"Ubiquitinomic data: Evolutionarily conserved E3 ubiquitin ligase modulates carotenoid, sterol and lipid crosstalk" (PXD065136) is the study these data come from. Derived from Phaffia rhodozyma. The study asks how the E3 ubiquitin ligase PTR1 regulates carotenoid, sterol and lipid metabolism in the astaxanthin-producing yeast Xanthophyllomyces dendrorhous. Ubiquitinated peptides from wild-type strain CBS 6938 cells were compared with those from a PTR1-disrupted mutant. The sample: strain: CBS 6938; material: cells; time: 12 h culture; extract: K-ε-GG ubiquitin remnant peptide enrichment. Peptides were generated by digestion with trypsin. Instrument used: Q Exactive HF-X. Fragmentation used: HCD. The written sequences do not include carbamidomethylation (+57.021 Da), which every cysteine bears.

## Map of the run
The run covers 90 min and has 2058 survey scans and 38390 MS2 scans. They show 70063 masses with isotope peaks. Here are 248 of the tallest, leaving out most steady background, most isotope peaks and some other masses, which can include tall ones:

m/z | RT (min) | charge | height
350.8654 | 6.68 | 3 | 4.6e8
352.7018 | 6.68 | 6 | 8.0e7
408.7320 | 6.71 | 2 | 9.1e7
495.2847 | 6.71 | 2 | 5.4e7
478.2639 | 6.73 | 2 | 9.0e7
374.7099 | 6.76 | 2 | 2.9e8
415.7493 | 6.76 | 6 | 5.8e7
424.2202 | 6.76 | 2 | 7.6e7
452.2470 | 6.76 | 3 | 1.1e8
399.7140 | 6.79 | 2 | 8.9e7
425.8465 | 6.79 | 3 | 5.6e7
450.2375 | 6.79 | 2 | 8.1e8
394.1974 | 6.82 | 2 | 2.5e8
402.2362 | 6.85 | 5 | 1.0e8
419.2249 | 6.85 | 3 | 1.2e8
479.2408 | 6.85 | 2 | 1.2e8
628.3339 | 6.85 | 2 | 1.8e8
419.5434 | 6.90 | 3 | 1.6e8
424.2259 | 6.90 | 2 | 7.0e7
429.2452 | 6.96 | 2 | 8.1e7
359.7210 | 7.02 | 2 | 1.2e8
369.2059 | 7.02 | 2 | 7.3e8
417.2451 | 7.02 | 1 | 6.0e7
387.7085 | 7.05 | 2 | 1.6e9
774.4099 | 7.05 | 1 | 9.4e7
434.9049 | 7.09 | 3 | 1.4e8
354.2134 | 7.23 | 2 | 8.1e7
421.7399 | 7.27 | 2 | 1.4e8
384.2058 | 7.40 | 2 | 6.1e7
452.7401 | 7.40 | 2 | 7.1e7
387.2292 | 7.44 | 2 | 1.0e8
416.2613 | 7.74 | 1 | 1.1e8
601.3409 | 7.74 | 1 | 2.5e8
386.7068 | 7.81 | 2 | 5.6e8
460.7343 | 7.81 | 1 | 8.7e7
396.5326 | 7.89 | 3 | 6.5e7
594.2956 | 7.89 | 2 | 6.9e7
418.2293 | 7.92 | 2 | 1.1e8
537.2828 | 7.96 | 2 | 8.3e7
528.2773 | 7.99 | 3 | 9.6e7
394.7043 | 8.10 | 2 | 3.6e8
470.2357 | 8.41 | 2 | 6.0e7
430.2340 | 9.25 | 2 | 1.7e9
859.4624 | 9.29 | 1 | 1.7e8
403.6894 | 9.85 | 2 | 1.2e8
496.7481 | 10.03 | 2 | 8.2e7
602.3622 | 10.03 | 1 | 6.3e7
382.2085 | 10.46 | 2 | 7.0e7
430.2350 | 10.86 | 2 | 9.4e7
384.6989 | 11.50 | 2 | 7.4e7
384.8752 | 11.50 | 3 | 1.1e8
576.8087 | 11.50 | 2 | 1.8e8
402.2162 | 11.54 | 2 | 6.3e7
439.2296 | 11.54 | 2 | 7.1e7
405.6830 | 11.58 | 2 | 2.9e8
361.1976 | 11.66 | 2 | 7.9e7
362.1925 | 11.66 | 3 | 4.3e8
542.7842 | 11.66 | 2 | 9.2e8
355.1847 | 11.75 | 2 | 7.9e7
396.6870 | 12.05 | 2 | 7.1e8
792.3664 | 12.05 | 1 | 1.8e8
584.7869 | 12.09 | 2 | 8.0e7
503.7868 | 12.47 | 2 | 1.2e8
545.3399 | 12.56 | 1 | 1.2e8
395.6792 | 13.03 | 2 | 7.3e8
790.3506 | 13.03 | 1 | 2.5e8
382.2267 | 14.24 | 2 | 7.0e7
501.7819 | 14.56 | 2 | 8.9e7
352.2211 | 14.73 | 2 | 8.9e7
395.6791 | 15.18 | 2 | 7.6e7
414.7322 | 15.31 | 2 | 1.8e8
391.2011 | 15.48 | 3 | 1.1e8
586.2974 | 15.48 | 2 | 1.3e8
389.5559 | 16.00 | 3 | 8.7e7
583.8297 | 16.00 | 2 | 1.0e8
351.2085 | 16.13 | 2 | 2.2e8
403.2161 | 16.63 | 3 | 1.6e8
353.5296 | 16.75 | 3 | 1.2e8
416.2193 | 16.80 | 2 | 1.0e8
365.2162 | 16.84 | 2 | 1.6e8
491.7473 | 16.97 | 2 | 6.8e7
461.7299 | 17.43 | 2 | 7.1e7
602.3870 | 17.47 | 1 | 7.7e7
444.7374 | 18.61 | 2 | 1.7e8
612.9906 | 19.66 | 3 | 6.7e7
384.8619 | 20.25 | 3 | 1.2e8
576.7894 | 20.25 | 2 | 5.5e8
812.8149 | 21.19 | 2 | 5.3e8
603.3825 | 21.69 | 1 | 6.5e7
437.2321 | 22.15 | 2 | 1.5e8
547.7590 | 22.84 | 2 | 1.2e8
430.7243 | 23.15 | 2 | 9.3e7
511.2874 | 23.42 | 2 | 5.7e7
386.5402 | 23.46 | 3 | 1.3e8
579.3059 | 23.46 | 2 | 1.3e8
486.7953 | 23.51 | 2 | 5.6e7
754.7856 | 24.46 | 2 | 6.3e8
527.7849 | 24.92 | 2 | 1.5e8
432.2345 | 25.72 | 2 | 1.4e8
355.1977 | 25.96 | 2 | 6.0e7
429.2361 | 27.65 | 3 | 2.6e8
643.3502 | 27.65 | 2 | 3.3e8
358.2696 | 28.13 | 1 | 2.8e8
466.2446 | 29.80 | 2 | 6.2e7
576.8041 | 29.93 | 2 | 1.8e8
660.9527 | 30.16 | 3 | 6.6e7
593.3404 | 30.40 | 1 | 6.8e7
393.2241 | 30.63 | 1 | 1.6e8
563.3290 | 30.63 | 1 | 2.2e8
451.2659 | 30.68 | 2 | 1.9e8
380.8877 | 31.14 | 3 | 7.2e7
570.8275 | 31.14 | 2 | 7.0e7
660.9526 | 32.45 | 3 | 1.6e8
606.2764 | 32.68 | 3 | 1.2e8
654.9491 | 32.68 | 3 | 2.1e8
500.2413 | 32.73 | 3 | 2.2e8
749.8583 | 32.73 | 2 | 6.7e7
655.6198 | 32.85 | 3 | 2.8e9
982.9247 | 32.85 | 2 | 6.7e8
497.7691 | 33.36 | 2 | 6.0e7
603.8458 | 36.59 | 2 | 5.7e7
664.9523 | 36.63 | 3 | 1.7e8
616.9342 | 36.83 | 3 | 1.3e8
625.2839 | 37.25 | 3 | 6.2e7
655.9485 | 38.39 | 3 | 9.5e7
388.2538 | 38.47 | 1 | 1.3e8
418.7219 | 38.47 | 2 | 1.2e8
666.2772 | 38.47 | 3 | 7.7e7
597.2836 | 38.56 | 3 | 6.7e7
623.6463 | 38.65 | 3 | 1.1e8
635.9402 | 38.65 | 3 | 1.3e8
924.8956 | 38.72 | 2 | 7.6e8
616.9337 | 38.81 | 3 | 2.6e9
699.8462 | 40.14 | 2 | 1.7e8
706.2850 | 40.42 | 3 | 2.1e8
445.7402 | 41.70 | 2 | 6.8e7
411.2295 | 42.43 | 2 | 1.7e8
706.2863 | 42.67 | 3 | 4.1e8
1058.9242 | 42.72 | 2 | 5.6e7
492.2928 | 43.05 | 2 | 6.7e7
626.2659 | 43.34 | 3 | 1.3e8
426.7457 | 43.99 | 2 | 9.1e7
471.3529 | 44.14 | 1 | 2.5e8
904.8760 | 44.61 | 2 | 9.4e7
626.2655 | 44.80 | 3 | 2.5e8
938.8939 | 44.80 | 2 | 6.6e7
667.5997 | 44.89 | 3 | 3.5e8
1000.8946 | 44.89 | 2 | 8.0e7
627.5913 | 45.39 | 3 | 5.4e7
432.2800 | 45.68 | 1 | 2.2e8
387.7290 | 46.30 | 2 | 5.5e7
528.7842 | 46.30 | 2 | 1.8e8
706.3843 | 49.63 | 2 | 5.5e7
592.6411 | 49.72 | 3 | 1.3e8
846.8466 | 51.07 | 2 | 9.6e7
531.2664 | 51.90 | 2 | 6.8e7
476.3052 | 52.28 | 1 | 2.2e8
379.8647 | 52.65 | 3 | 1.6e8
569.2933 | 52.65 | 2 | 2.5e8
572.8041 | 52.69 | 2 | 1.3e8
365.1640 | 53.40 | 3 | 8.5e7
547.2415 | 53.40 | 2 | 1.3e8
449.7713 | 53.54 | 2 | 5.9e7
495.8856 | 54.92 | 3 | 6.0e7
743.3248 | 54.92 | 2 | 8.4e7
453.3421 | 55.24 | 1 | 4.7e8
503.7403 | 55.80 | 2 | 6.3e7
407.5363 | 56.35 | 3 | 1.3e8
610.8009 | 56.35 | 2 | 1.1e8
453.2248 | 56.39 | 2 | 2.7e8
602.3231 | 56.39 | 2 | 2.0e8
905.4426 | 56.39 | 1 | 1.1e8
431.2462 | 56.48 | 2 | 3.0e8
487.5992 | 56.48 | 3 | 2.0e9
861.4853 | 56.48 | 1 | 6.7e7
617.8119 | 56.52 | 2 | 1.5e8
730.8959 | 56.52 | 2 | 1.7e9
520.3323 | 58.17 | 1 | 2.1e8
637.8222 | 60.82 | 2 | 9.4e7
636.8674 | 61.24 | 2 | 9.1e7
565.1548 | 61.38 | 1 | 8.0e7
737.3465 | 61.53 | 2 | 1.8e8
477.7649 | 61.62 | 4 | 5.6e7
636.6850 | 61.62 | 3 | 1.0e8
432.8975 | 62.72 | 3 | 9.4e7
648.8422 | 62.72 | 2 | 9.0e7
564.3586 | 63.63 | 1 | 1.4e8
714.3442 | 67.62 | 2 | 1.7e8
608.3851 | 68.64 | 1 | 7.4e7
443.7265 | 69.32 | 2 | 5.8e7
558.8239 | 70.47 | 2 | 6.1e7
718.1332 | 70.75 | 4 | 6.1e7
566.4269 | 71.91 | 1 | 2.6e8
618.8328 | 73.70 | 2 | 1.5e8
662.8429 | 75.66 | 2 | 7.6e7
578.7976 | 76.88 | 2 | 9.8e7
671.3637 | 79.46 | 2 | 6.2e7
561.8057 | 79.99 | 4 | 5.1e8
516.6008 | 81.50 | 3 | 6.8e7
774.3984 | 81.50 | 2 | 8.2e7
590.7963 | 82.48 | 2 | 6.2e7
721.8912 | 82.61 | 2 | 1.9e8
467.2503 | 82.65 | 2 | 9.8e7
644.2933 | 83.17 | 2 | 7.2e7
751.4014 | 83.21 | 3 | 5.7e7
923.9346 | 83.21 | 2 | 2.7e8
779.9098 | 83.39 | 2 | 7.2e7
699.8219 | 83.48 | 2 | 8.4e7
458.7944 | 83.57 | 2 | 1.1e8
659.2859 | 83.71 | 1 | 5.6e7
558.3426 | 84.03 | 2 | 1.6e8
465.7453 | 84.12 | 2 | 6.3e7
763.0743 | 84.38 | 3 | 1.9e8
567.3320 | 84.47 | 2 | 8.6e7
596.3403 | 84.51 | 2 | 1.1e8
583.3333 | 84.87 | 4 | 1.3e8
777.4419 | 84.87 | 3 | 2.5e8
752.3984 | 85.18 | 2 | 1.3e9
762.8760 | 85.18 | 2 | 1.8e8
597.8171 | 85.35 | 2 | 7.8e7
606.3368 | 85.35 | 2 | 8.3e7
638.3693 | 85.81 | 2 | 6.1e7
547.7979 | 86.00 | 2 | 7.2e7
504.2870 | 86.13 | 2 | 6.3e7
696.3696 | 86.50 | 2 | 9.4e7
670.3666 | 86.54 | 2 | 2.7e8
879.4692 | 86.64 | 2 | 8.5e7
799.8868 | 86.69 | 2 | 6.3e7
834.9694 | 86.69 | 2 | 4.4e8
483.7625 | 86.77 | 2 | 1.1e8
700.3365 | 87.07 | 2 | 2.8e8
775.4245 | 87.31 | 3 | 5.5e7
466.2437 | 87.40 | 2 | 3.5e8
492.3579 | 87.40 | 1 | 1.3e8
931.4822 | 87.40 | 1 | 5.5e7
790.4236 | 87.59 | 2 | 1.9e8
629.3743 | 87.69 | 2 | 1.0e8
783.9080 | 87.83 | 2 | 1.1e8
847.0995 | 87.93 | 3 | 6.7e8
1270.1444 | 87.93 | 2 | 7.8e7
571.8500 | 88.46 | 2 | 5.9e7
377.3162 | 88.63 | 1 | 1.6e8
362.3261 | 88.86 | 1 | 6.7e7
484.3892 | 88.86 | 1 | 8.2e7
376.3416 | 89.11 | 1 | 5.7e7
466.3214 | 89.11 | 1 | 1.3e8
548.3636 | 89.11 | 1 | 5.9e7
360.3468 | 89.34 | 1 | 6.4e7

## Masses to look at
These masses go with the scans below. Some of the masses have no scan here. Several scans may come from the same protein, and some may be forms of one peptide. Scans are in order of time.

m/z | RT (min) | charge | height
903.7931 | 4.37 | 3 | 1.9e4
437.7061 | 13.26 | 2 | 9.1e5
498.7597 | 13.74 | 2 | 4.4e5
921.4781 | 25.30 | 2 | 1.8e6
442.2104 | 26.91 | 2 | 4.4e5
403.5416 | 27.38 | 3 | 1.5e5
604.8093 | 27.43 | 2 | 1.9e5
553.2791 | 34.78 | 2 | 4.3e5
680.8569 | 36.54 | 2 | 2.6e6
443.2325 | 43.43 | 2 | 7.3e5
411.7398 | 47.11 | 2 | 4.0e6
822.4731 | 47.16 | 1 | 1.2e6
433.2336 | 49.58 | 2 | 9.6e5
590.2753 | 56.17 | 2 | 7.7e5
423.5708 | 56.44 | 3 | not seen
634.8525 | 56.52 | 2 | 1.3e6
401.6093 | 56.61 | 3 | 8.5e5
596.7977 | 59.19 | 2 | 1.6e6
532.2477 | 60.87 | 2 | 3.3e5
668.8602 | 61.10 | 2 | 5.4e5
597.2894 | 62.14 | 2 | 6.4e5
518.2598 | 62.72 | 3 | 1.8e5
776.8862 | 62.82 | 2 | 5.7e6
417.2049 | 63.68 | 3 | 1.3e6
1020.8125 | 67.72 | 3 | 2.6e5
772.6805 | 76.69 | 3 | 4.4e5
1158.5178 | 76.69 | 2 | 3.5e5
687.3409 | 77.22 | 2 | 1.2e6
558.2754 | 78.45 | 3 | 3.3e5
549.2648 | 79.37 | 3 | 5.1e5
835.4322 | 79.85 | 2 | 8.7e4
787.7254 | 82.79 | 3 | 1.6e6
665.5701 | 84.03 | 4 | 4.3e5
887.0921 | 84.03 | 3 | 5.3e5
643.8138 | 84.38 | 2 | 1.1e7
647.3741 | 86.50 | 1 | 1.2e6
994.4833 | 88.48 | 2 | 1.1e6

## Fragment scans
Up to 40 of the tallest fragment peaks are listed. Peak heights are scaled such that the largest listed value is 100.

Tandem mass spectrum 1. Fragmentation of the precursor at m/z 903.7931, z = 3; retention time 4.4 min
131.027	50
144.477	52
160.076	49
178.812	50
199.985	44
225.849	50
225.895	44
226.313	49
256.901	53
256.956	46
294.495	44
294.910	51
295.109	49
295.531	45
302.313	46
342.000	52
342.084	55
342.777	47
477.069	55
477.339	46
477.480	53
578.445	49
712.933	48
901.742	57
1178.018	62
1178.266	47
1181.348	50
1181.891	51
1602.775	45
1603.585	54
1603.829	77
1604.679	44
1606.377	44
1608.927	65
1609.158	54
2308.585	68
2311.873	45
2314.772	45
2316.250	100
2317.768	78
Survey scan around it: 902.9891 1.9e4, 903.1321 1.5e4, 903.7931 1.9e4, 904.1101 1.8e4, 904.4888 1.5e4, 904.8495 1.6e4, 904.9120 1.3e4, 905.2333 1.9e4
Assignments: none made
Possible peptides: unidentified

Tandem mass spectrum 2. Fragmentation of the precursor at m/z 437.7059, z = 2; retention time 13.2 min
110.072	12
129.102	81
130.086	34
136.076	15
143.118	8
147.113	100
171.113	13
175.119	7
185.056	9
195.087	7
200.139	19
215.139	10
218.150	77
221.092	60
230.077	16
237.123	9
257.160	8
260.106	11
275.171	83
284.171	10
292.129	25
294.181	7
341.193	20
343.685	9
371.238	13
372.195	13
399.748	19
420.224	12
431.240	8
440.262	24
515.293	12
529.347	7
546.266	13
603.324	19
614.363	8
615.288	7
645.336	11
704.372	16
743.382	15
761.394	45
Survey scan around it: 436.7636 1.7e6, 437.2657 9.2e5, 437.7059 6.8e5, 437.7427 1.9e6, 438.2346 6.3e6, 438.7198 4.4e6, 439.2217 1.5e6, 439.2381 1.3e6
Assignments:
mz,ion
147.113,y1 +K
294.181,y2 +F
431.240,y3 +H
546.266,y4 +D
645.336,y5 +V
230.077,b2 +DN
129.102,y1-18
130.086,y1-17
110.072,immonium H
Possible peptides:
- DNVDHFK (very likely, 95%)

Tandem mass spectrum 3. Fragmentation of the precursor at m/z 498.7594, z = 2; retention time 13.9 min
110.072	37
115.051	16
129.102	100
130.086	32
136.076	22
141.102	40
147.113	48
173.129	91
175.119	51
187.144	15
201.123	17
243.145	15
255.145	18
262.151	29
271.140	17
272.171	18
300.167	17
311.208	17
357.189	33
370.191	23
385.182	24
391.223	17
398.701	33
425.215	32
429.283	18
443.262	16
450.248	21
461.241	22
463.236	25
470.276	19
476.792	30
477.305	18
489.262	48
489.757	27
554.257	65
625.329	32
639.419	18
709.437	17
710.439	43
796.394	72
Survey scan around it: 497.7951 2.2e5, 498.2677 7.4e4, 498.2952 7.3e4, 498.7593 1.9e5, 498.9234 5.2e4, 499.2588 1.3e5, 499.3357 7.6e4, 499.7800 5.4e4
Assignments:
mz,ion
175.119,y1 +R
262.151,y2 +S
425.215,y3 +Y
554.257,y4 +E
796.394,y5 +K[GG]
398.701,y5^2
201.123,b2 +SL
443.262,b3 +K[GG]
173.129,a2
489.757,parent-18^2
136.076,immonium Y
Possible peptides:
- SLK[GG]EYSR (near certain, 99%)

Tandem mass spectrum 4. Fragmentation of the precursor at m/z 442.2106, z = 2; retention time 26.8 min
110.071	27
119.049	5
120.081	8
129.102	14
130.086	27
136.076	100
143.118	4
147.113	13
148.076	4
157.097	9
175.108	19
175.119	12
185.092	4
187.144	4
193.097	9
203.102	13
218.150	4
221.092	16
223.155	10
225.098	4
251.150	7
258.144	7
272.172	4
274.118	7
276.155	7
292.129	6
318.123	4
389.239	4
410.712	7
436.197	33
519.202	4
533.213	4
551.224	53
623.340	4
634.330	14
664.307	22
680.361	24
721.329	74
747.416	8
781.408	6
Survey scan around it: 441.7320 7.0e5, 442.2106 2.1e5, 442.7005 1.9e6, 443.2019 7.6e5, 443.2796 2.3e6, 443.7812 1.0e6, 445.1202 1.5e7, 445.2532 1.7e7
Assignments:
mz,ion
147.113,y1 +K
218.150,y2 +A
225.098,b2 +HS
519.202,b4 +YM
129.102,y1-18
130.086,y1-17
110.071,immonium H
120.081,immonium F
136.076,immonium Y
Possible peptides:
- HSYMFAK (near certain, 98%)
Further peaks fit a co-eluting peptide: TTGSFIEK (2+), giving b2 203.102, y2 276.155, y3 389.239, y5 623.340, y6 680.361, y7 781.408

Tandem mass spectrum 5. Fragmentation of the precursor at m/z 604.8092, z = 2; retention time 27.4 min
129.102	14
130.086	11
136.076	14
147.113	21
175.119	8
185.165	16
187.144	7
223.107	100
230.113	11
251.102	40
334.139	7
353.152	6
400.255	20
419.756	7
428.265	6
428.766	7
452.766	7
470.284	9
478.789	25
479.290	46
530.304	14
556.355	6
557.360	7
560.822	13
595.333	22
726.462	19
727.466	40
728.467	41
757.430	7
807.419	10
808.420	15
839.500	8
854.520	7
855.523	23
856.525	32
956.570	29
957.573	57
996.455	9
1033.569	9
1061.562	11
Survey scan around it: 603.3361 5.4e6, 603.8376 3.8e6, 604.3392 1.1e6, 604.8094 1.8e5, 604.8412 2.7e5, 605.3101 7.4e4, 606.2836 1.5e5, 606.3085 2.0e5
Assignments:
mz,ion
147.113,y1 +K
996.455,y7
129.102,y1-18
130.086,y1-17
185.165,a2
Possible peptides:
- VLDQCK[GG]FGK (very likely, 90%)

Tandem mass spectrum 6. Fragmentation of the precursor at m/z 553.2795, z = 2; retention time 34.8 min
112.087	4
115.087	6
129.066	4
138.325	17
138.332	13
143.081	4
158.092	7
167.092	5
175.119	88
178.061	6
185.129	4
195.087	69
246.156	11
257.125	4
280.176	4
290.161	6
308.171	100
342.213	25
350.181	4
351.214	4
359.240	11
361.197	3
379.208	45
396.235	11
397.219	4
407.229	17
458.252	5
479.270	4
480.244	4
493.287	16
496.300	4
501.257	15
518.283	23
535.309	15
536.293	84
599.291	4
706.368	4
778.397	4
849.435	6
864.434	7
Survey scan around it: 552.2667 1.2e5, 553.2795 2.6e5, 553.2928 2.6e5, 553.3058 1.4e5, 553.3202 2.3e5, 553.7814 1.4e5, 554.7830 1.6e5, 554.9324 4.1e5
Assignments:
mz,ion
407.229,y3 +PYK
778.397,y6 +EEI
849.435,y7 +A
129.066,b2 +GA
257.125,b3 +Q
480.244,y8-18^2
Possible peptides:
- GAQAEEIPYK (very likely, 90%)

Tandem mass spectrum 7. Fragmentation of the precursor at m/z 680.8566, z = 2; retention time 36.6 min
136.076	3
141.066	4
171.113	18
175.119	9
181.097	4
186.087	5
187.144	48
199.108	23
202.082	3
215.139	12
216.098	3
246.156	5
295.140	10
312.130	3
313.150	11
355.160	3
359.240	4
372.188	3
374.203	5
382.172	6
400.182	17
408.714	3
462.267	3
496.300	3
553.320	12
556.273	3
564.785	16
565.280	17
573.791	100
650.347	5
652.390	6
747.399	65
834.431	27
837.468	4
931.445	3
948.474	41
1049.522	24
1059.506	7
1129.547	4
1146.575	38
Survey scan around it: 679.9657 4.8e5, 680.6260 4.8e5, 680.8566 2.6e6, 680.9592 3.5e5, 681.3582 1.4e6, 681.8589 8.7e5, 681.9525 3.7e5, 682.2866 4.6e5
Assignments:
mz,ion
175.119,y1 +R
462.267,y4 +SSI
650.347,y6 +ST
747.399,y7 +P
374.203,y7^2
834.431,y8 +S
948.474,y9 +N
1049.522,y10 +T
1146.575,y11 +P
573.791,y11^2
215.139,b2 +TL
408.714,y8-18^2
931.445,y9-17
1129.547,y11-17
564.785,y11-18^2
565.280,y11-17^2
187.144,a2
171.113,internal-PT-28
181.097,internal-PT-18
199.108,internal-PT
202.082,internal-NS
216.098,internal-TN
295.140,internal-PTN-18
313.150,internal-PTN
400.182,internal-PTNS
Possible peptides:
- TLPTNSPSTSSIR (near certain, 99%)

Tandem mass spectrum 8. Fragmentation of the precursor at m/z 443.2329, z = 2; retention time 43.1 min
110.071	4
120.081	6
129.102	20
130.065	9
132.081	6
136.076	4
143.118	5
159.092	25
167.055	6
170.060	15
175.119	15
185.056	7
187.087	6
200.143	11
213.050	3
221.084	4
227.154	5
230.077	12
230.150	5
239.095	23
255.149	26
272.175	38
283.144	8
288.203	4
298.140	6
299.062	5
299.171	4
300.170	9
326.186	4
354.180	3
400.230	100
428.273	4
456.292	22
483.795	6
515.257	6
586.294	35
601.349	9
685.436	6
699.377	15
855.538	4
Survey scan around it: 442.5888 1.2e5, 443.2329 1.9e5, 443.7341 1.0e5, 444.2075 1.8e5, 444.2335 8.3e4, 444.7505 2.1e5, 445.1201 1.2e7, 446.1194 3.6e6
Assignments:
mz,ion
175.119,y1 +R
400.230,y4 +PAG
515.257,y5 +D
586.294,y6 +A
699.377,y7 +L
300.170,b2 +WL
272.175,a2
159.092,immonium W
Possible peptides:
- WLADPAGR (near certain, 99%)

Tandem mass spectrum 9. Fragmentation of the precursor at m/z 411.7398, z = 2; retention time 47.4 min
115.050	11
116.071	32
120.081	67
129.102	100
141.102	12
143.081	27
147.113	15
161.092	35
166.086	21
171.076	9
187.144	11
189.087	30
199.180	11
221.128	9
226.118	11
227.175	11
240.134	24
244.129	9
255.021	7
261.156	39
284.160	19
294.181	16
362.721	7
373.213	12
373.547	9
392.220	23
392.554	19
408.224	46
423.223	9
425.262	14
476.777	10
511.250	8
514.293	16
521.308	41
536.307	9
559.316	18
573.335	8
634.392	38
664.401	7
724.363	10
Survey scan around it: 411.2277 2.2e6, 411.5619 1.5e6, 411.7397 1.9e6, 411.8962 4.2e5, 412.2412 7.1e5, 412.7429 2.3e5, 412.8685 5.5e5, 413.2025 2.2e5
Assignments:
mz,ion
147.113,y1 +K
261.156,y2 +N
408.224,y3 +F
521.308,y4 +L
634.392,y5 +L
189.087,b2 +ST
129.102,y1-18
244.129,y2-17
171.076,b2-18
284.160,b3-18
161.092,a2
199.180,internal-LL-28
227.175,internal-LL
120.081,immonium F
Possible peptides:
- STLLFNK (near certain, 99%)

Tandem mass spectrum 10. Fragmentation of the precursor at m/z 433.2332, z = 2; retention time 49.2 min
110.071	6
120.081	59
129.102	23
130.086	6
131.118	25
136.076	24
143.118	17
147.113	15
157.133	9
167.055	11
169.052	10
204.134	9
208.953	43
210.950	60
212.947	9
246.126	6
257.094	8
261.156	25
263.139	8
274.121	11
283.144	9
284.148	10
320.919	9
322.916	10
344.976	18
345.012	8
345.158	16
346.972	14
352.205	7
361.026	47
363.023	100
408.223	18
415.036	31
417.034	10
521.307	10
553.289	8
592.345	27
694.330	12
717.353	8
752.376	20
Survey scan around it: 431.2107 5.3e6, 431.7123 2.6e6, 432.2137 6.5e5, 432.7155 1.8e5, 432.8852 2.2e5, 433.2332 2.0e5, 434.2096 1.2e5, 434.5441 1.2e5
Assignments:
mz,ion
147.113,y1 +K
261.156,y2 +N
408.223,y3 +F
521.307,y4 +L
592.345,y5 +A
752.376,y6 +C
274.121,b2 +LC
345.158,b3 +A
129.102,y1-18
130.086,y1-17
246.126,a2
120.081,immonium F
Possible peptides:
- LCALFNK (near certain, 99%)

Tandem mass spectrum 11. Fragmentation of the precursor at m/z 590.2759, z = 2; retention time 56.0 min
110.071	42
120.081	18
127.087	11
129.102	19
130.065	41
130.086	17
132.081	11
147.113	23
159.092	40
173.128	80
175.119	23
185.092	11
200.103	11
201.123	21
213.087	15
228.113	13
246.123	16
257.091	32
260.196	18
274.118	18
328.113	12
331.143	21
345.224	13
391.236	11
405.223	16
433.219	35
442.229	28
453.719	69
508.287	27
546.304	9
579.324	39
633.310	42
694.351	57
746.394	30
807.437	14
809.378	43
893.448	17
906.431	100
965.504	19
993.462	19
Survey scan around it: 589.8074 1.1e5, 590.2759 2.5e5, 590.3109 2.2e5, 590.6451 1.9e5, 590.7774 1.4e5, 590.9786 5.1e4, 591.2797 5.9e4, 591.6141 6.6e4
Assignments:
mz,ion
175.119,y1 +R
345.224,y3 +VA
508.287,y4 +Y
579.324,y5 +A
694.351,y6 +D
809.378,y7 +D
906.431,y8 +P
453.719,y8^2
993.462,y9 +S
274.118,b2 +WS
246.123,a2
185.092,internal-SP
213.087,internal-PD
328.113,internal-PDD
159.092,immonium W
Possible peptides:
- WSPDDAYVAR (near certain, 99%)

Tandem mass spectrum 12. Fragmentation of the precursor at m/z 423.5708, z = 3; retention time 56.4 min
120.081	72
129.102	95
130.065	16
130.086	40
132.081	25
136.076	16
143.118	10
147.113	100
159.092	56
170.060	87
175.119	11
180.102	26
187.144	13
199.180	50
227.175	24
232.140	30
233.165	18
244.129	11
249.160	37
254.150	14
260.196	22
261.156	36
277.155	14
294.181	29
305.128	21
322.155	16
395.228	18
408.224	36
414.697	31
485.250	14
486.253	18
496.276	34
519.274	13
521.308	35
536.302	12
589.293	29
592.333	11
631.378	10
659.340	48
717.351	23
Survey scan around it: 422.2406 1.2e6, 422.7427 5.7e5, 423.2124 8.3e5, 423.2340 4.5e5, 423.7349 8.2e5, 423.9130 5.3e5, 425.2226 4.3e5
Compared with scan 9, the neutral mass is about 446.23 Da heavier. Recurring here: that scan's y1, y2, y3 and y4.
Assignments:
mz,ion
147.113,y1 +K
261.156,y2 +N
408.224,y3 +F
521.308,y4 +L
129.102,y1-18
130.086,y1-17
244.129,y2-17
120.081,immonium F
Possible peptides:
- FGK[GG]STLLFNK (very likely, 90%)

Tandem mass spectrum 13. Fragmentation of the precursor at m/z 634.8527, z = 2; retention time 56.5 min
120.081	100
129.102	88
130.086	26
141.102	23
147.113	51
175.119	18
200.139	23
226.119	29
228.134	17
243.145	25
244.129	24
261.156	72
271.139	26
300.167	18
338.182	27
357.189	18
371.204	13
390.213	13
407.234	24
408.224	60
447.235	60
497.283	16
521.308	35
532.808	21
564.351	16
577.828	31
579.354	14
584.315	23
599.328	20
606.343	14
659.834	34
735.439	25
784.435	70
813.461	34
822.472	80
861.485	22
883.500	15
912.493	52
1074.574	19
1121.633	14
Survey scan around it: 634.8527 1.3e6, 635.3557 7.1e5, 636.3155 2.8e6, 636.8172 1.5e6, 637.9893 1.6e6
Same neutral mass as scan 12, at another charge and at about the same time. The peaks in common include that scan's y1, y2, y3 and y4.
Assignments:
mz,ion
147.113,y1 +K
261.156,y2 +N
408.224,y3 +F
521.308,y4 +L
735.439,y6 +TL
822.472,y7 +S
532.808,y8^2 +K[GG]
1121.633,y9 +G
447.235,b3 +FGK[GG]
861.485,b7
129.102,y1-18
130.086,y1-17
243.145,y2-18
244.129,y2-17
390.213,y3-18
300.167,internal-GK[GG]
120.081,immonium F
Possible peptides:
- FGK[GG]STLLFNK (near certain, 99%)

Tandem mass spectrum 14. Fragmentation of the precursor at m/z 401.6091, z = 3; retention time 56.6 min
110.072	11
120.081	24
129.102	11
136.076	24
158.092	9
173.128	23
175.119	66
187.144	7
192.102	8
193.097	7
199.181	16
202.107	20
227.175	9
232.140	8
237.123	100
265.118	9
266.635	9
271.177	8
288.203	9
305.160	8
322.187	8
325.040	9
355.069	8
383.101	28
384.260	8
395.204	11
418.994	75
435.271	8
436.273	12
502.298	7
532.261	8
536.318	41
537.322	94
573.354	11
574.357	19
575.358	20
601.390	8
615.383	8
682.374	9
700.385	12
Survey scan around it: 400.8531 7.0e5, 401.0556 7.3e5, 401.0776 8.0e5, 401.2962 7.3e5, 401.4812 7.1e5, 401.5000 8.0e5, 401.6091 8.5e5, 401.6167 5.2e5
Assignments: none made
Possible peptides: not identified

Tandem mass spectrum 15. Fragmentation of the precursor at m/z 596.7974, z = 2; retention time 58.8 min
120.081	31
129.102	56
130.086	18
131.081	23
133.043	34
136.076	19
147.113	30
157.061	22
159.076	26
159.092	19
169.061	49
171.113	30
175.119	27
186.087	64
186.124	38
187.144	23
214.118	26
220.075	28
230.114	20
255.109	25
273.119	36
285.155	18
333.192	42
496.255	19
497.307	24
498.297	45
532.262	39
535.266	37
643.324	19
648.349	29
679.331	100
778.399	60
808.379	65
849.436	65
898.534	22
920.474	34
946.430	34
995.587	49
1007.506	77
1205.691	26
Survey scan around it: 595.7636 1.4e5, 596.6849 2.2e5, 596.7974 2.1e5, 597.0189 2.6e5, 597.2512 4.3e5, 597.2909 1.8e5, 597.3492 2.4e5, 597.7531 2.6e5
Assignments:
mz,ion
175.119,y1 +R
532.262,y4 +WNG
679.331,y5 +F
778.399,y6 +V
849.436,y7 +A
920.474,y8 +A
1007.506,y9 +S
186.087,b2 +GQ
273.119,b3 +S
169.061,b2-17
255.109,b3-18
496.255,b6-18
643.324,b7-18
131.081,internal-SA-28
159.076,internal-SA
171.113,internal-AV
230.114,internal-SAA
120.081,immonium F
159.092,immonium W
Possible peptides:
- GQSAAVFWNGR (near certain, 99%)

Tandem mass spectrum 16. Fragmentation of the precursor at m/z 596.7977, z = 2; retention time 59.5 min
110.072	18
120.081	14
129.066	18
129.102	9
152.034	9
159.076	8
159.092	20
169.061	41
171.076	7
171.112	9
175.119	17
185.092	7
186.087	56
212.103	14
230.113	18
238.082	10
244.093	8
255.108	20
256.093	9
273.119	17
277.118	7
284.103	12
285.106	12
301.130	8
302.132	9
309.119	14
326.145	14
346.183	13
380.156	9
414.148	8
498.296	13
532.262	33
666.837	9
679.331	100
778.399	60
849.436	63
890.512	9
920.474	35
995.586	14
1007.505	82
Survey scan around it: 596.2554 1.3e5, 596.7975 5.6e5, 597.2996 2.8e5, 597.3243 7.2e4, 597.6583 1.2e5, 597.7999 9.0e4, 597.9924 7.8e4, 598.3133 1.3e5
The same precursor as scan 15. Recurring here: that scan's b3, y1, y4, y5, y6, y7, y8 and y9.
Assignments:
mz,ion
175.119,y1 +R
346.183,y3 +NG
532.262,y4 +W
679.331,y5 +F
778.399,y6 +V
849.436,y7 +A
920.474,y8 +A
1007.505,y9 +S
186.087,b2 +GQ
273.119,b3 +S
169.061,b2-17
255.108,b3-18
256.093,b3-17
326.145,b4-18
159.076,internal-SA
171.112,internal-AV
212.103,internal-SAA-18
230.113,internal-SAA
301.130,internal-WN
120.081,immonium F
159.092,immonium W
Possible peptides:
- GQSAAVFWNGR (near certain, 99%)

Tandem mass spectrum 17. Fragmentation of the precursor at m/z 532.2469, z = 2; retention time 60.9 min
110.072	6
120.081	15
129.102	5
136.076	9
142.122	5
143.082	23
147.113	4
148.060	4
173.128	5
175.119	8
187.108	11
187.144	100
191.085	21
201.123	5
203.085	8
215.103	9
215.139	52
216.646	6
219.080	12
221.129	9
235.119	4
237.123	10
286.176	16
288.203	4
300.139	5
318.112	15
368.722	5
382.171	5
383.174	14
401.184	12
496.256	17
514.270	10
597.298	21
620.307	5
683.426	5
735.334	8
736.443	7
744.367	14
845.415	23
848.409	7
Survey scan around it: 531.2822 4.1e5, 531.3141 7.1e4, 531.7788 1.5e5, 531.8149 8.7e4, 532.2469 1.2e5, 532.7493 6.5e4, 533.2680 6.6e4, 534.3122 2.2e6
Assignments:
mz,ion
175.119,y1 +R
496.256,y4 +SSF
597.298,y5 +T
744.367,y6 +F
845.415,y7 +T
219.080,b2 +SM
191.085,a2
120.081,immonium F
Possible peptides:
- SMTFTSSFR (near certain, 99%)

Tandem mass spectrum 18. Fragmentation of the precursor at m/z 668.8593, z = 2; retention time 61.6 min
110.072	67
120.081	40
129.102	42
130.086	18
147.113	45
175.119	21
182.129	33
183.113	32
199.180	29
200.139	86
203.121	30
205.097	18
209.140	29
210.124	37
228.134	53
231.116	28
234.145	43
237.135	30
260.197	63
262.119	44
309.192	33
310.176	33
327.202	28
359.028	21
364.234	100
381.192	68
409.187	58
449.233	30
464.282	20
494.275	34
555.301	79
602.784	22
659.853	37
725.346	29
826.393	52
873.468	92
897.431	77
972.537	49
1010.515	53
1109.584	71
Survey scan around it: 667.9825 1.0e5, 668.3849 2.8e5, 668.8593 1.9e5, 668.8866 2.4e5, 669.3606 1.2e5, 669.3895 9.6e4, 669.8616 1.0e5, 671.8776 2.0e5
Assignments:
mz,ion
147.113,y1 +K
449.233,y4 +SSQ
725.346,y6 +FE
826.393,y7 +T
897.431,y8 +A
1010.515,y9 +L
1109.584,y10 +V
555.301,y10^2
228.134,b2 +QV
327.202,b3 +V
129.102,y1-18
130.086,y1-17
210.124,b2-18
309.192,b3-18
310.176,b3-17
200.139,a2
659.853,parent-18^2
120.081,immonium F
Possible peptides:
- QVVLATFESSQK (near certain, 99%)

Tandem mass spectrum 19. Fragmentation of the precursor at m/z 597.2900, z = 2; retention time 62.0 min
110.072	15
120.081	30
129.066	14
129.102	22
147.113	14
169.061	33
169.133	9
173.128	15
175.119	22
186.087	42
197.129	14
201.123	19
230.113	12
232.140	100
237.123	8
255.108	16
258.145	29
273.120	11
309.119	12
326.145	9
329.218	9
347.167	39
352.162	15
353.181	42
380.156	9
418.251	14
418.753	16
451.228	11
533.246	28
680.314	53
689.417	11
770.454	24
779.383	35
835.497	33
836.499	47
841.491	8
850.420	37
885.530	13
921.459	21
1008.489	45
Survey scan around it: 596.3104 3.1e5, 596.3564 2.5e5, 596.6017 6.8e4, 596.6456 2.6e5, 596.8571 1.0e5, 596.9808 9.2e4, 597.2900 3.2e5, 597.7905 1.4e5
Relative to scan 16, the neutral mass is about 0.98 Da heavier. The peaks in common include scan 16's b2, b3 and y1. Moved by the same mass: that scan's y3 to 347.167, y4 to 533.246, y5 to 680.314, y6 to 779.383, y7 to 850.420.
Assignments:
mz,ion
175.119,y1 +R
232.140,y2 +G
347.167,y3 +N[Deamidated]
533.246,y4 +W
680.314,y5 +F
779.383,y6 +V
850.420,y7 +A
921.459,y8 +A
1008.489,y9 +S
186.087,b2 +GQ
273.120,b3 +S
169.061,b2-17
255.108,b3-18
326.145,b4-18
230.113,internal-SAA
120.081,immonium F
Possible peptides:
- GQSAAVFWN[Deamidated]GR (near certain, 99%)

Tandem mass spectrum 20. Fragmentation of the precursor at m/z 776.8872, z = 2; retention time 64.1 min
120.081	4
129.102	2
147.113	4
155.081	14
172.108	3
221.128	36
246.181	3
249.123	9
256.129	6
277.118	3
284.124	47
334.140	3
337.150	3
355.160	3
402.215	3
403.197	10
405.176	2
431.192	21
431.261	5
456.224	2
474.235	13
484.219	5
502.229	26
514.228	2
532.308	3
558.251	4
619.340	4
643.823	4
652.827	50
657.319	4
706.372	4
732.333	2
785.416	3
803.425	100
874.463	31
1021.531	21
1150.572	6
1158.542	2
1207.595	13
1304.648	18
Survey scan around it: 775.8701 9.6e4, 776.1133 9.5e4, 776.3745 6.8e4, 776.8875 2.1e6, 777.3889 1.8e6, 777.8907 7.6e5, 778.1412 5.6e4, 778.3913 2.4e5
Assignments:
mz,ion
147.113,y1 +K
246.181,y2 +V
431.261,y4 +GQ
532.308,y5 +T
619.340,y6 +S
706.372,y7 +S
803.425,y8 +P
402.215,y8^2
874.463,y9 +A
1021.531,y10 +F
1150.572,y11 +E
1207.595,y12 +G
1304.648,y13 +P
652.827,y13^2
249.123,b2 +TF
403.197,b4 +PG
129.102,y1-18
785.416,y8-18
643.823,y13-18^2
514.228,b5-18
732.333,b7-18
221.128,a2
155.081,internal-PG
256.129,internal-APS
277.118,internal-EF
284.124,internal-PGE
334.140,internal-GEF
405.176,internal-GEFA
431.192,internal-FPGE
502.229,internal-PGEFA
558.251,internal-PSSTGQ
120.081,immonium F
Possible peptides:
- TFPGEFAPSSTGQVK (near certain, 99%)

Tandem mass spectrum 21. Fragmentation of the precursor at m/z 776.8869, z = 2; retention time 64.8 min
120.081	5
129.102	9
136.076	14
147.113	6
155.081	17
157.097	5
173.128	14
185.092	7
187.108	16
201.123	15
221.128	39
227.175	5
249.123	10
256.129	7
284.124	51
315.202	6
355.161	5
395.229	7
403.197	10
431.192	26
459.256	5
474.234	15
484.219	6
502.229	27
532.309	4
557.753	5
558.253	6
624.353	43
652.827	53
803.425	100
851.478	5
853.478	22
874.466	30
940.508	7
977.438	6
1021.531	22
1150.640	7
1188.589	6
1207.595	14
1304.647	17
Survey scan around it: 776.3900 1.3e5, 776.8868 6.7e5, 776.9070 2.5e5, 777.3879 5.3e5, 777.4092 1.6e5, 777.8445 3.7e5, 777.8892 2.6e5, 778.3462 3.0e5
The same precursor as scan 20. Shared peaks include scan 20's y1, y5, y8, y9, y10, y12, y13 and y13^2.
Assignments:
mz,ion
147.113,y1 +K
532.309,y5
803.425,y8 +PSS
874.466,y9 +A
1021.531,y10 +F
1207.595,y12 +GE
1304.647,y13 +P
652.827,y13^2
249.123,b2 +TF
403.197,b4 +PG
129.102,y1-18
221.128,a2
155.081,internal-PG
157.097,internal-PS-28
185.092,internal-PS
256.129,internal-APS
284.124,internal-PGE
431.192,internal-FPGE
502.229,internal-PGEFA
558.253,internal-PSSTGQ
120.081,immonium F
Possible peptides:
- TFPGEFAPSSTGQVK (near certain, 99%)
Further peaks fit a co-eluting peptide: SMSPPLSPPLSPQSK (2+), giving y4 459.256, y8 853.478, y9 940.508, y11 1150.640

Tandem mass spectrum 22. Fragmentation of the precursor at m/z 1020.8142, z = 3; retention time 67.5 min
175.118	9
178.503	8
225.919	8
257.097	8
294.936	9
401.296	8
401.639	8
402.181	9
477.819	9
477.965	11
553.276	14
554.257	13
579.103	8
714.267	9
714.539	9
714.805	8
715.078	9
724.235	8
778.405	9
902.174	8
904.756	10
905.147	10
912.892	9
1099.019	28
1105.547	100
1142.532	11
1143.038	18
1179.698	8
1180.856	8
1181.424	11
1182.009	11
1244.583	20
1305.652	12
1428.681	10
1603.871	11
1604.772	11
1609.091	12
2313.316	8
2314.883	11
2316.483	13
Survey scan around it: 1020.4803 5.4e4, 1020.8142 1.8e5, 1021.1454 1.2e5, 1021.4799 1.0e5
Assignments:
mz,ion
175.118,y1 +R
778.405,y8
1105.547,y11 +PTE
553.276,y11^2
1305.652,y13 +SI
1099.019,y22^2
1142.532,y23^2 +S
1244.583,y25^2 +GF
554.257,b4-18
912.892,b17-17^2
1143.038,y23^2 13C
Possible peptides:
- EAEK[GG]GFSPGEDGAHDLSIPTESSSTGALR isolated at M+1 (very likely, 90%)

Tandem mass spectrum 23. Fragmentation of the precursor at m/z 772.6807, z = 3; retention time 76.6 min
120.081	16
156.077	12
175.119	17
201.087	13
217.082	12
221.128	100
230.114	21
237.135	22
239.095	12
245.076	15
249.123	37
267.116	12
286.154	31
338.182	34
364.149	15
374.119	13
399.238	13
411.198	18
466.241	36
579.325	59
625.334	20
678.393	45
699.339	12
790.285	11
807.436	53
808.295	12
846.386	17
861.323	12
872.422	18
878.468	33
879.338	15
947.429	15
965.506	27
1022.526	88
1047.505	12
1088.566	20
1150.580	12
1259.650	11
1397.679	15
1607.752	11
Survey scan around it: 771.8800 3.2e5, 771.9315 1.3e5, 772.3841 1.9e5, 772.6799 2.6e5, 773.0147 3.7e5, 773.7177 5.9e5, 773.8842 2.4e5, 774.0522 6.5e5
Assignments:
mz,ion
175.119,y1 +R
338.182,y2 +Y
466.241,y3 +Q
579.325,y4 +L
678.393,y5 +V
807.436,y6 +E
878.468,y7 +A
965.506,y8 +S
1022.526,y9 +G
1150.580,y10 +Q
249.123,b2 +TF
364.149,b3 +D
808.295,b7
879.338,b8 +A
790.285,b7-18
861.323,b8-18
221.128,a2
201.087,internal-AE
217.082,internal-DT
230.114,internal-TQ
245.076,internal-DE
374.119,internal-DEE
120.081,immonium F
Possible peptides:
- TFDEEDAAADTQGSAEVLQYR (near certain, 99%)

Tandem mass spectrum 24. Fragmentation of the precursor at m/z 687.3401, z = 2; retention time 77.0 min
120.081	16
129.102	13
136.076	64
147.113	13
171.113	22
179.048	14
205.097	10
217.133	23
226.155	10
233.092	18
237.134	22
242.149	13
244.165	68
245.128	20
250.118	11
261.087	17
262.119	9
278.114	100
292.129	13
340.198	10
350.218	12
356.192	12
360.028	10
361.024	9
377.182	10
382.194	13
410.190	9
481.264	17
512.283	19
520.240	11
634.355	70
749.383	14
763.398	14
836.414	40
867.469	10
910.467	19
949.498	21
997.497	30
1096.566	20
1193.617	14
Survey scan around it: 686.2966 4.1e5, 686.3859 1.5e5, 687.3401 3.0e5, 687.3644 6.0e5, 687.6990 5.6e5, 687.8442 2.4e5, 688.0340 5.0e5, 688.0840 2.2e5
Assignments:
mz,ion
147.113,y1 +K
244.165,y2 +P
763.398,y6
910.467,y7 +F
997.497,y8 +S
1096.566,y9 +V
278.114,b2 +YN
377.182,b3 +V
129.102,y1-18
226.155,y2-18
261.087,b2-17
250.118,a2
242.149,internal-QI
292.129,internal-YQ
520.240,internal-YQID
120.081,immonium F
136.076,immonium Y
Possible peptides:
- YNVSFYQIDPK (near certain, 99%)

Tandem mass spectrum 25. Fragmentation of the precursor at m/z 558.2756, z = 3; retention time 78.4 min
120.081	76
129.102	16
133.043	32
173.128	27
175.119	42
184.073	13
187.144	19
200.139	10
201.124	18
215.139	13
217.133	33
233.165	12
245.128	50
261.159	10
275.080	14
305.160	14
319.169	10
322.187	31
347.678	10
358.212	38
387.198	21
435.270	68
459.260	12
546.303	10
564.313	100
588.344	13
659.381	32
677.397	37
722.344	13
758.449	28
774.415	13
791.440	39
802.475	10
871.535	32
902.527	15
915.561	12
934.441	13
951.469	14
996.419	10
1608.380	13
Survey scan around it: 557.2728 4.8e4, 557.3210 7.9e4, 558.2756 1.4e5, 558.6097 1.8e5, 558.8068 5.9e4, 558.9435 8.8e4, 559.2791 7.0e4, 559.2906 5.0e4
Assignments:
mz,ion
175.119,y1 +R
322.187,y2 +F
435.270,y3 +I
564.313,y4 +E
677.397,y5 +L
791.440,y6 +N
951.469,y7 +C
387.198,b3 +SGK[GG]
722.344,b6 +STF
996.419,b8 +CN
305.160,y2-17
546.303,y4-18
659.381,y5-18
774.415,y6-17
934.441,y7-17
233.165,internal-IF-28
261.159,internal-IF
275.080,internal-CN
120.081,immonium F
133.043,immonium C(cam)
Possible peptides:
- SGK[GG]STFCNLEIFR (near certain, 99%)

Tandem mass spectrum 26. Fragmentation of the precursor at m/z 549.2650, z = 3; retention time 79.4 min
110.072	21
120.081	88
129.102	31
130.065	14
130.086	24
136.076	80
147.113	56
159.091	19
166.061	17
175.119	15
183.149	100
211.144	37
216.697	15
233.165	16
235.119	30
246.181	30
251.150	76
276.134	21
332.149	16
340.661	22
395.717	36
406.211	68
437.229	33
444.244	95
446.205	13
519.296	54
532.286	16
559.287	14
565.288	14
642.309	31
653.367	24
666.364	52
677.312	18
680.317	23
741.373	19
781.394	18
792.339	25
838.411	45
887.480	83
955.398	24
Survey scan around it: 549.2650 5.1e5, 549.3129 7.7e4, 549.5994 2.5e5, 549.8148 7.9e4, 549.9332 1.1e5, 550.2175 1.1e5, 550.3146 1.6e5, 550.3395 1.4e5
Assignments:
mz,ion
147.113,y1 +K
246.181,y2 +V
406.211,y3 +C
519.296,y4 +L
666.364,y5 +F
781.394,y6 +D
838.411,y7 +G
251.150,b2 +LH
437.229,b3 +W
565.288,b4 +Q
680.317,b5 +D
340.661,b5^2
129.102,y1-18
130.086,y1-17
332.149,b5-17^2
110.072,immonium H
120.081,immonium F
159.091,immonium W
Possible peptides:
- LHWQDQGDFLCVK (near certain, 99%)

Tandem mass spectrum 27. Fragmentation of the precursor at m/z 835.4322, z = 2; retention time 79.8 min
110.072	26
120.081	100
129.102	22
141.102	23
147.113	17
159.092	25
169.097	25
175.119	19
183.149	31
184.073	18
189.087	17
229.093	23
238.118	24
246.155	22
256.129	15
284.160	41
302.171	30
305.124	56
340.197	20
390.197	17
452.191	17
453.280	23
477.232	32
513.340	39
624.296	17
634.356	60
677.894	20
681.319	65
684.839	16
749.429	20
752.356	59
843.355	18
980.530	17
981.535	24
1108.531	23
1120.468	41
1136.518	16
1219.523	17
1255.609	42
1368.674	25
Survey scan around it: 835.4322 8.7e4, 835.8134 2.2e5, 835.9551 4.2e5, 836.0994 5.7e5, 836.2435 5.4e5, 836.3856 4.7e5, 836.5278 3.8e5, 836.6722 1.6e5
Against scan 9, this peptide measures about 847.38 Da heavier. Recurring here: scan 9's b2. Moved by the same mass: that scan's y2 to 1108.531 (y8 here), y3 to 1255.609 (y9 here), y4 to 1368.674 (y10 here).
Assignments:
mz,ion
175.119,y1 +R
752.356,y6
1108.531,y8 +NK[GG]
1255.609,y9 +F
1368.674,y10 +L
684.839,y10^2
189.087,b2 +ST
302.171,b3 +L
284.160,b3-18
120.081,immonium F
Possible peptides:
- STLLFNK[GG]FSDVER (near certain, 99%)

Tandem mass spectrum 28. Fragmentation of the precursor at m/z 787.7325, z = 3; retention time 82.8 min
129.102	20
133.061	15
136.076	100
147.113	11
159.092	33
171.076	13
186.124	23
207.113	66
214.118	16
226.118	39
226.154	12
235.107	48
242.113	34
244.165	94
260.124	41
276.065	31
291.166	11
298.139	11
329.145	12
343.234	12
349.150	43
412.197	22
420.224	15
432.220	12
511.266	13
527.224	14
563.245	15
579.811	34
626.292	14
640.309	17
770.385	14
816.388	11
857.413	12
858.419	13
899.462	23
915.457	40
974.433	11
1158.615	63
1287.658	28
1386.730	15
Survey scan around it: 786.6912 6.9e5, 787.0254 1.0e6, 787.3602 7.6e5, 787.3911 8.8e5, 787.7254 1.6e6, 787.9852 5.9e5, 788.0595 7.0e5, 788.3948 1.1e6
Assignments:
mz,ion
147.113,y1 +K
244.165,y2 +P
343.234,y3 +V
1158.615,y9
579.811,y9^2
1287.658,y10 +E
1386.730,y11 +V
899.462,y14^2 +PQW
235.107,b2 +YA
349.150,b3 +N
563.245,b5 +VD
974.433,b8 +PQW
129.102,y1-18
226.154,y2-18
207.113,a2
186.124,internal-NV-28
214.118,internal-NV
226.118,internal-PQ
329.145,internal-NVD
412.197,internal-PQW
511.266,internal-PQWV
527.224,internal-DPQW
640.309,internal-PQWVE
816.388,internal-PEEK[GG]AF
136.076,immonium Y
159.092,immonium W
Possible peptides:
- YANVDPQWVEPEEK[GG]AFVPK isolated at M+1 (very likely, 90%)

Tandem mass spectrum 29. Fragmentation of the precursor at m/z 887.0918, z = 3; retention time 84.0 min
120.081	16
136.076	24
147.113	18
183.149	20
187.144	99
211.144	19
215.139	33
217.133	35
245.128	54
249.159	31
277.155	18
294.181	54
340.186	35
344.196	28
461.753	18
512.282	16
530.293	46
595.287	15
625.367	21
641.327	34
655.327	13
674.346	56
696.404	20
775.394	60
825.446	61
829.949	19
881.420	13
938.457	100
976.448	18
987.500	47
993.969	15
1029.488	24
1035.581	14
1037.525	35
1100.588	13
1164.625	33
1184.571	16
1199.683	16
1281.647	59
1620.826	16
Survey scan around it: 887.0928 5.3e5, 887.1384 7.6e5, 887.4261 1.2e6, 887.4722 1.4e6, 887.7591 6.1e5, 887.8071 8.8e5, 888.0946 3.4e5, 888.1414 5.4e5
Assignments:
mz,ion
147.113,y1 +K
294.181,y2 +F
595.287,y4 +WD
993.969,y17^2
1029.488,y18^2 +A
277.155,b2 +YL
976.448,b18^2
249.159,a2
881.420,parent-17^3
120.081,immonium F
136.076,immonium Y
Possible peptides:
- YLTSHATSWRPGTDSGYAIWDFK (very likely, 90%)

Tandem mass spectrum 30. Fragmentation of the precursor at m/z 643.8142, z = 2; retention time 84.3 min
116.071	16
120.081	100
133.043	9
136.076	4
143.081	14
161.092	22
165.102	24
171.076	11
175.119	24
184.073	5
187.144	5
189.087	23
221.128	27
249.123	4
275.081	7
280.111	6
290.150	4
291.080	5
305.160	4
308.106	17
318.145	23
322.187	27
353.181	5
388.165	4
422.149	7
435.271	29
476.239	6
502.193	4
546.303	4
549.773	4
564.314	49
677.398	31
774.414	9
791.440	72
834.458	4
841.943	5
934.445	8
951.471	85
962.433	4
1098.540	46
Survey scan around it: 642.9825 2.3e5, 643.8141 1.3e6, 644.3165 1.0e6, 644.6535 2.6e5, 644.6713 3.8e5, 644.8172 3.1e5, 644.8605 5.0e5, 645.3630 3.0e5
Relative to scan 25, this peptide measures about 386.19 Da lighter. Recurring here: scan 25's y1, y2, y3, y4, y5, y6 and y7.
Assignments:
mz,ion
175.119,y1 +R
322.187,y2 +F
435.271,y3 +I
564.314,y4 +E
677.398,y5 +L
791.440,y6 +N
951.471,y7 +C
476.239,y7^2
1098.540,y8 +F
549.773,y8^2
189.087,b2 +ST
305.160,y2-17
546.303,y4-18
774.414,y6-17
934.445,y7-17
171.076,b2-18
318.145,b3-18
161.092,a2
221.128,internal-TF-28
249.123,internal-TF
275.081,internal-CN
280.111,internal-FC-28
308.106,internal-FC
388.165,internal-CNL
422.149,internal-FCN
120.081,immonium F
133.043,immonium C(cam)
Possible peptides:
- STFCNLEIFR (near certain, 99%)

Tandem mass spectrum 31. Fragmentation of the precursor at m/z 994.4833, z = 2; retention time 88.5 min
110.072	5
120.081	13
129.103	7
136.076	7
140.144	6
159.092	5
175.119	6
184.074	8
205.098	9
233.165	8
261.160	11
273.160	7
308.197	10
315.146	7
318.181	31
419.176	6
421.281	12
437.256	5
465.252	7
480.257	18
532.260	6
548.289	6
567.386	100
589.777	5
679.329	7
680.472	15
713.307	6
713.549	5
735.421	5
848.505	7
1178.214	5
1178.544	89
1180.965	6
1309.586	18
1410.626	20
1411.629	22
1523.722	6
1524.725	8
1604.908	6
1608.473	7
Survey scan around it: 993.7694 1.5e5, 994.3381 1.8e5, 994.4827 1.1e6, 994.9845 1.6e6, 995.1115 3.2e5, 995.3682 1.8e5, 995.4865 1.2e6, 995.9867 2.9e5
Assignments:
mz,ion
175.119,y1 +R
480.257,y4 +YAA
1178.544,y11
589.777,y11^2
1309.586,y12 +M
1410.626,y13 +T
1523.722,y14 +L
205.098,b2 +GF
318.181,b3 +L
465.252,b4 +F
437.256,a4
233.165,internal-FL-28
261.160,internal-FL
120.081,immonium F
136.076,immonium Y
1411.629,y13 13C
1524.725,y14 13C
Possible peptides:
- GFLFLTMPSAQEADYAAR (very likely, 90%)

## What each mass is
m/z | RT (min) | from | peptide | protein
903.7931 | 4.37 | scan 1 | no label | -
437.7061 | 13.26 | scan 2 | DNVDHFK | PRT1
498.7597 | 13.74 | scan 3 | SLK[GG]EYSR | PRT1
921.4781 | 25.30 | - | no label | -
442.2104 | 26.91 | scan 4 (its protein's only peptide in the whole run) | HSYMFAK | Uncharacterized protein (A0A0F7SUW1) (rests on one peptide)
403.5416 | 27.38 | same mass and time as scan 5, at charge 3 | VLDQCK[GG]FGK | PRT1
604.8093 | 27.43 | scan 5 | VLDQCK[GG]FGK | PRT1
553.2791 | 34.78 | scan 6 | GAQAEEIPYK | PRT1
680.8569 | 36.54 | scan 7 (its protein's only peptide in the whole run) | TLPTNSPSTSSIR | Alpha N-terminal protein methyltransferase 1 (A0A0F7SVV7) (rests on one peptide)
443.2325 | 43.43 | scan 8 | WLADPAGR | PRT1
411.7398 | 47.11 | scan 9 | STLLFNK | PRT1
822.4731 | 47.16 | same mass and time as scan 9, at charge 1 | STLLFNK | PRT1
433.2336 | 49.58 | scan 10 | LCALFNK | PRT1
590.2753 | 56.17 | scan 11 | WSPDDAYVAR | PRT1
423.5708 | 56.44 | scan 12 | FGK[GG]STLLFNK | PRT1
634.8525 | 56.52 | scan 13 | FGK[GG]STLLFNK | PRT1
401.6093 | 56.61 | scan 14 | no label | -
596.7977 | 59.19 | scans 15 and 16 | GQSAAVFWNGR | PRT1
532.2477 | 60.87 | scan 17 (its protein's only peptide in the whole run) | SMTFTSSFR | Chromatin-remodelling complex, RSC SWI/SNF subunit Rsc7/Swp82 (A0A0F7SJ95) (rests on one peptide)
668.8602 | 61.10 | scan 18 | QVVLATFESSQK | PRT1
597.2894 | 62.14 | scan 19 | GQSAAVFWN[Deamidated]GR | PRT1
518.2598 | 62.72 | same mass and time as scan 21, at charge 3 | TFPGEFAPSSTGQVK | PRT1
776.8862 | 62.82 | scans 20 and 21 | TFPGEFAPSSTGQVK | PRT1
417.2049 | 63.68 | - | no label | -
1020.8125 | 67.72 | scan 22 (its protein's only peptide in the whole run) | EAEK[GG]GFSPGEDGAHDLSIPTESSSTGALR isolated at M+1 | Uncharacterized protein (A0A0F7SUW1) (rests on one peptide)
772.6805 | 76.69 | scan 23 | TFDEEDAAADTQGSAEVLQYR | PRT1
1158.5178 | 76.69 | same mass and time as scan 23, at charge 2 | TFDEEDAAADTQGSAEVLQYR | PRT1
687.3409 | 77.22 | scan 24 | YNVSFYQIDPK | PRT1
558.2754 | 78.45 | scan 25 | SGK[GG]STFCNLEIFR | PRT1
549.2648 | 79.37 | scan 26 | LHWQDQGDFLCVK | PRT1
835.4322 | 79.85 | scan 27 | STLLFNK[GG]FSDVER | PRT1
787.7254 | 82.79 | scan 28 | YANVDPQWVEPEEK[GG]AFVPK isolated at M+1 | PRT1
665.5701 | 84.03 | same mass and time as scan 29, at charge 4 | YLTSHATSWRPGTDSGYAIWDFK | PRT1
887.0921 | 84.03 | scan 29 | YLTSHATSWRPGTDSGYAIWDFK | PRT1
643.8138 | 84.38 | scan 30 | STFCNLEIFR | PRT1
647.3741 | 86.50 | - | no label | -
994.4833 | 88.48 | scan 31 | GFLFLTMPSAQEADYAAR | PRT1

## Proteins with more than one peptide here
- Scans 2, 3, 5, 6, 8, 9, 10, 11, 12, 13, 15, 16, 18, 19, 20, 21, 23, 24, 25, 26, 27, 28, 29, 30 and 31: 21 peptides of Eukaryotic translation initiation factor 3 subunit B (PRT1, A0A0F7SQ31, Phaffia rhodozyma). These scans cover residues 55-61, 84-142, 148-155, 163-183, 286-300, 309-318, 413-425, 432-444, 494-504, 530-541, 591-613, 620-626 and 649-676 of its 739 residues.
- Scans 4 and 22: 2 peptides of Uncharacterized protein (A0A0F7SUW1, Phaffia rhodozyma). These scans cover residues 19-25 and 218-246 of its 251 residues.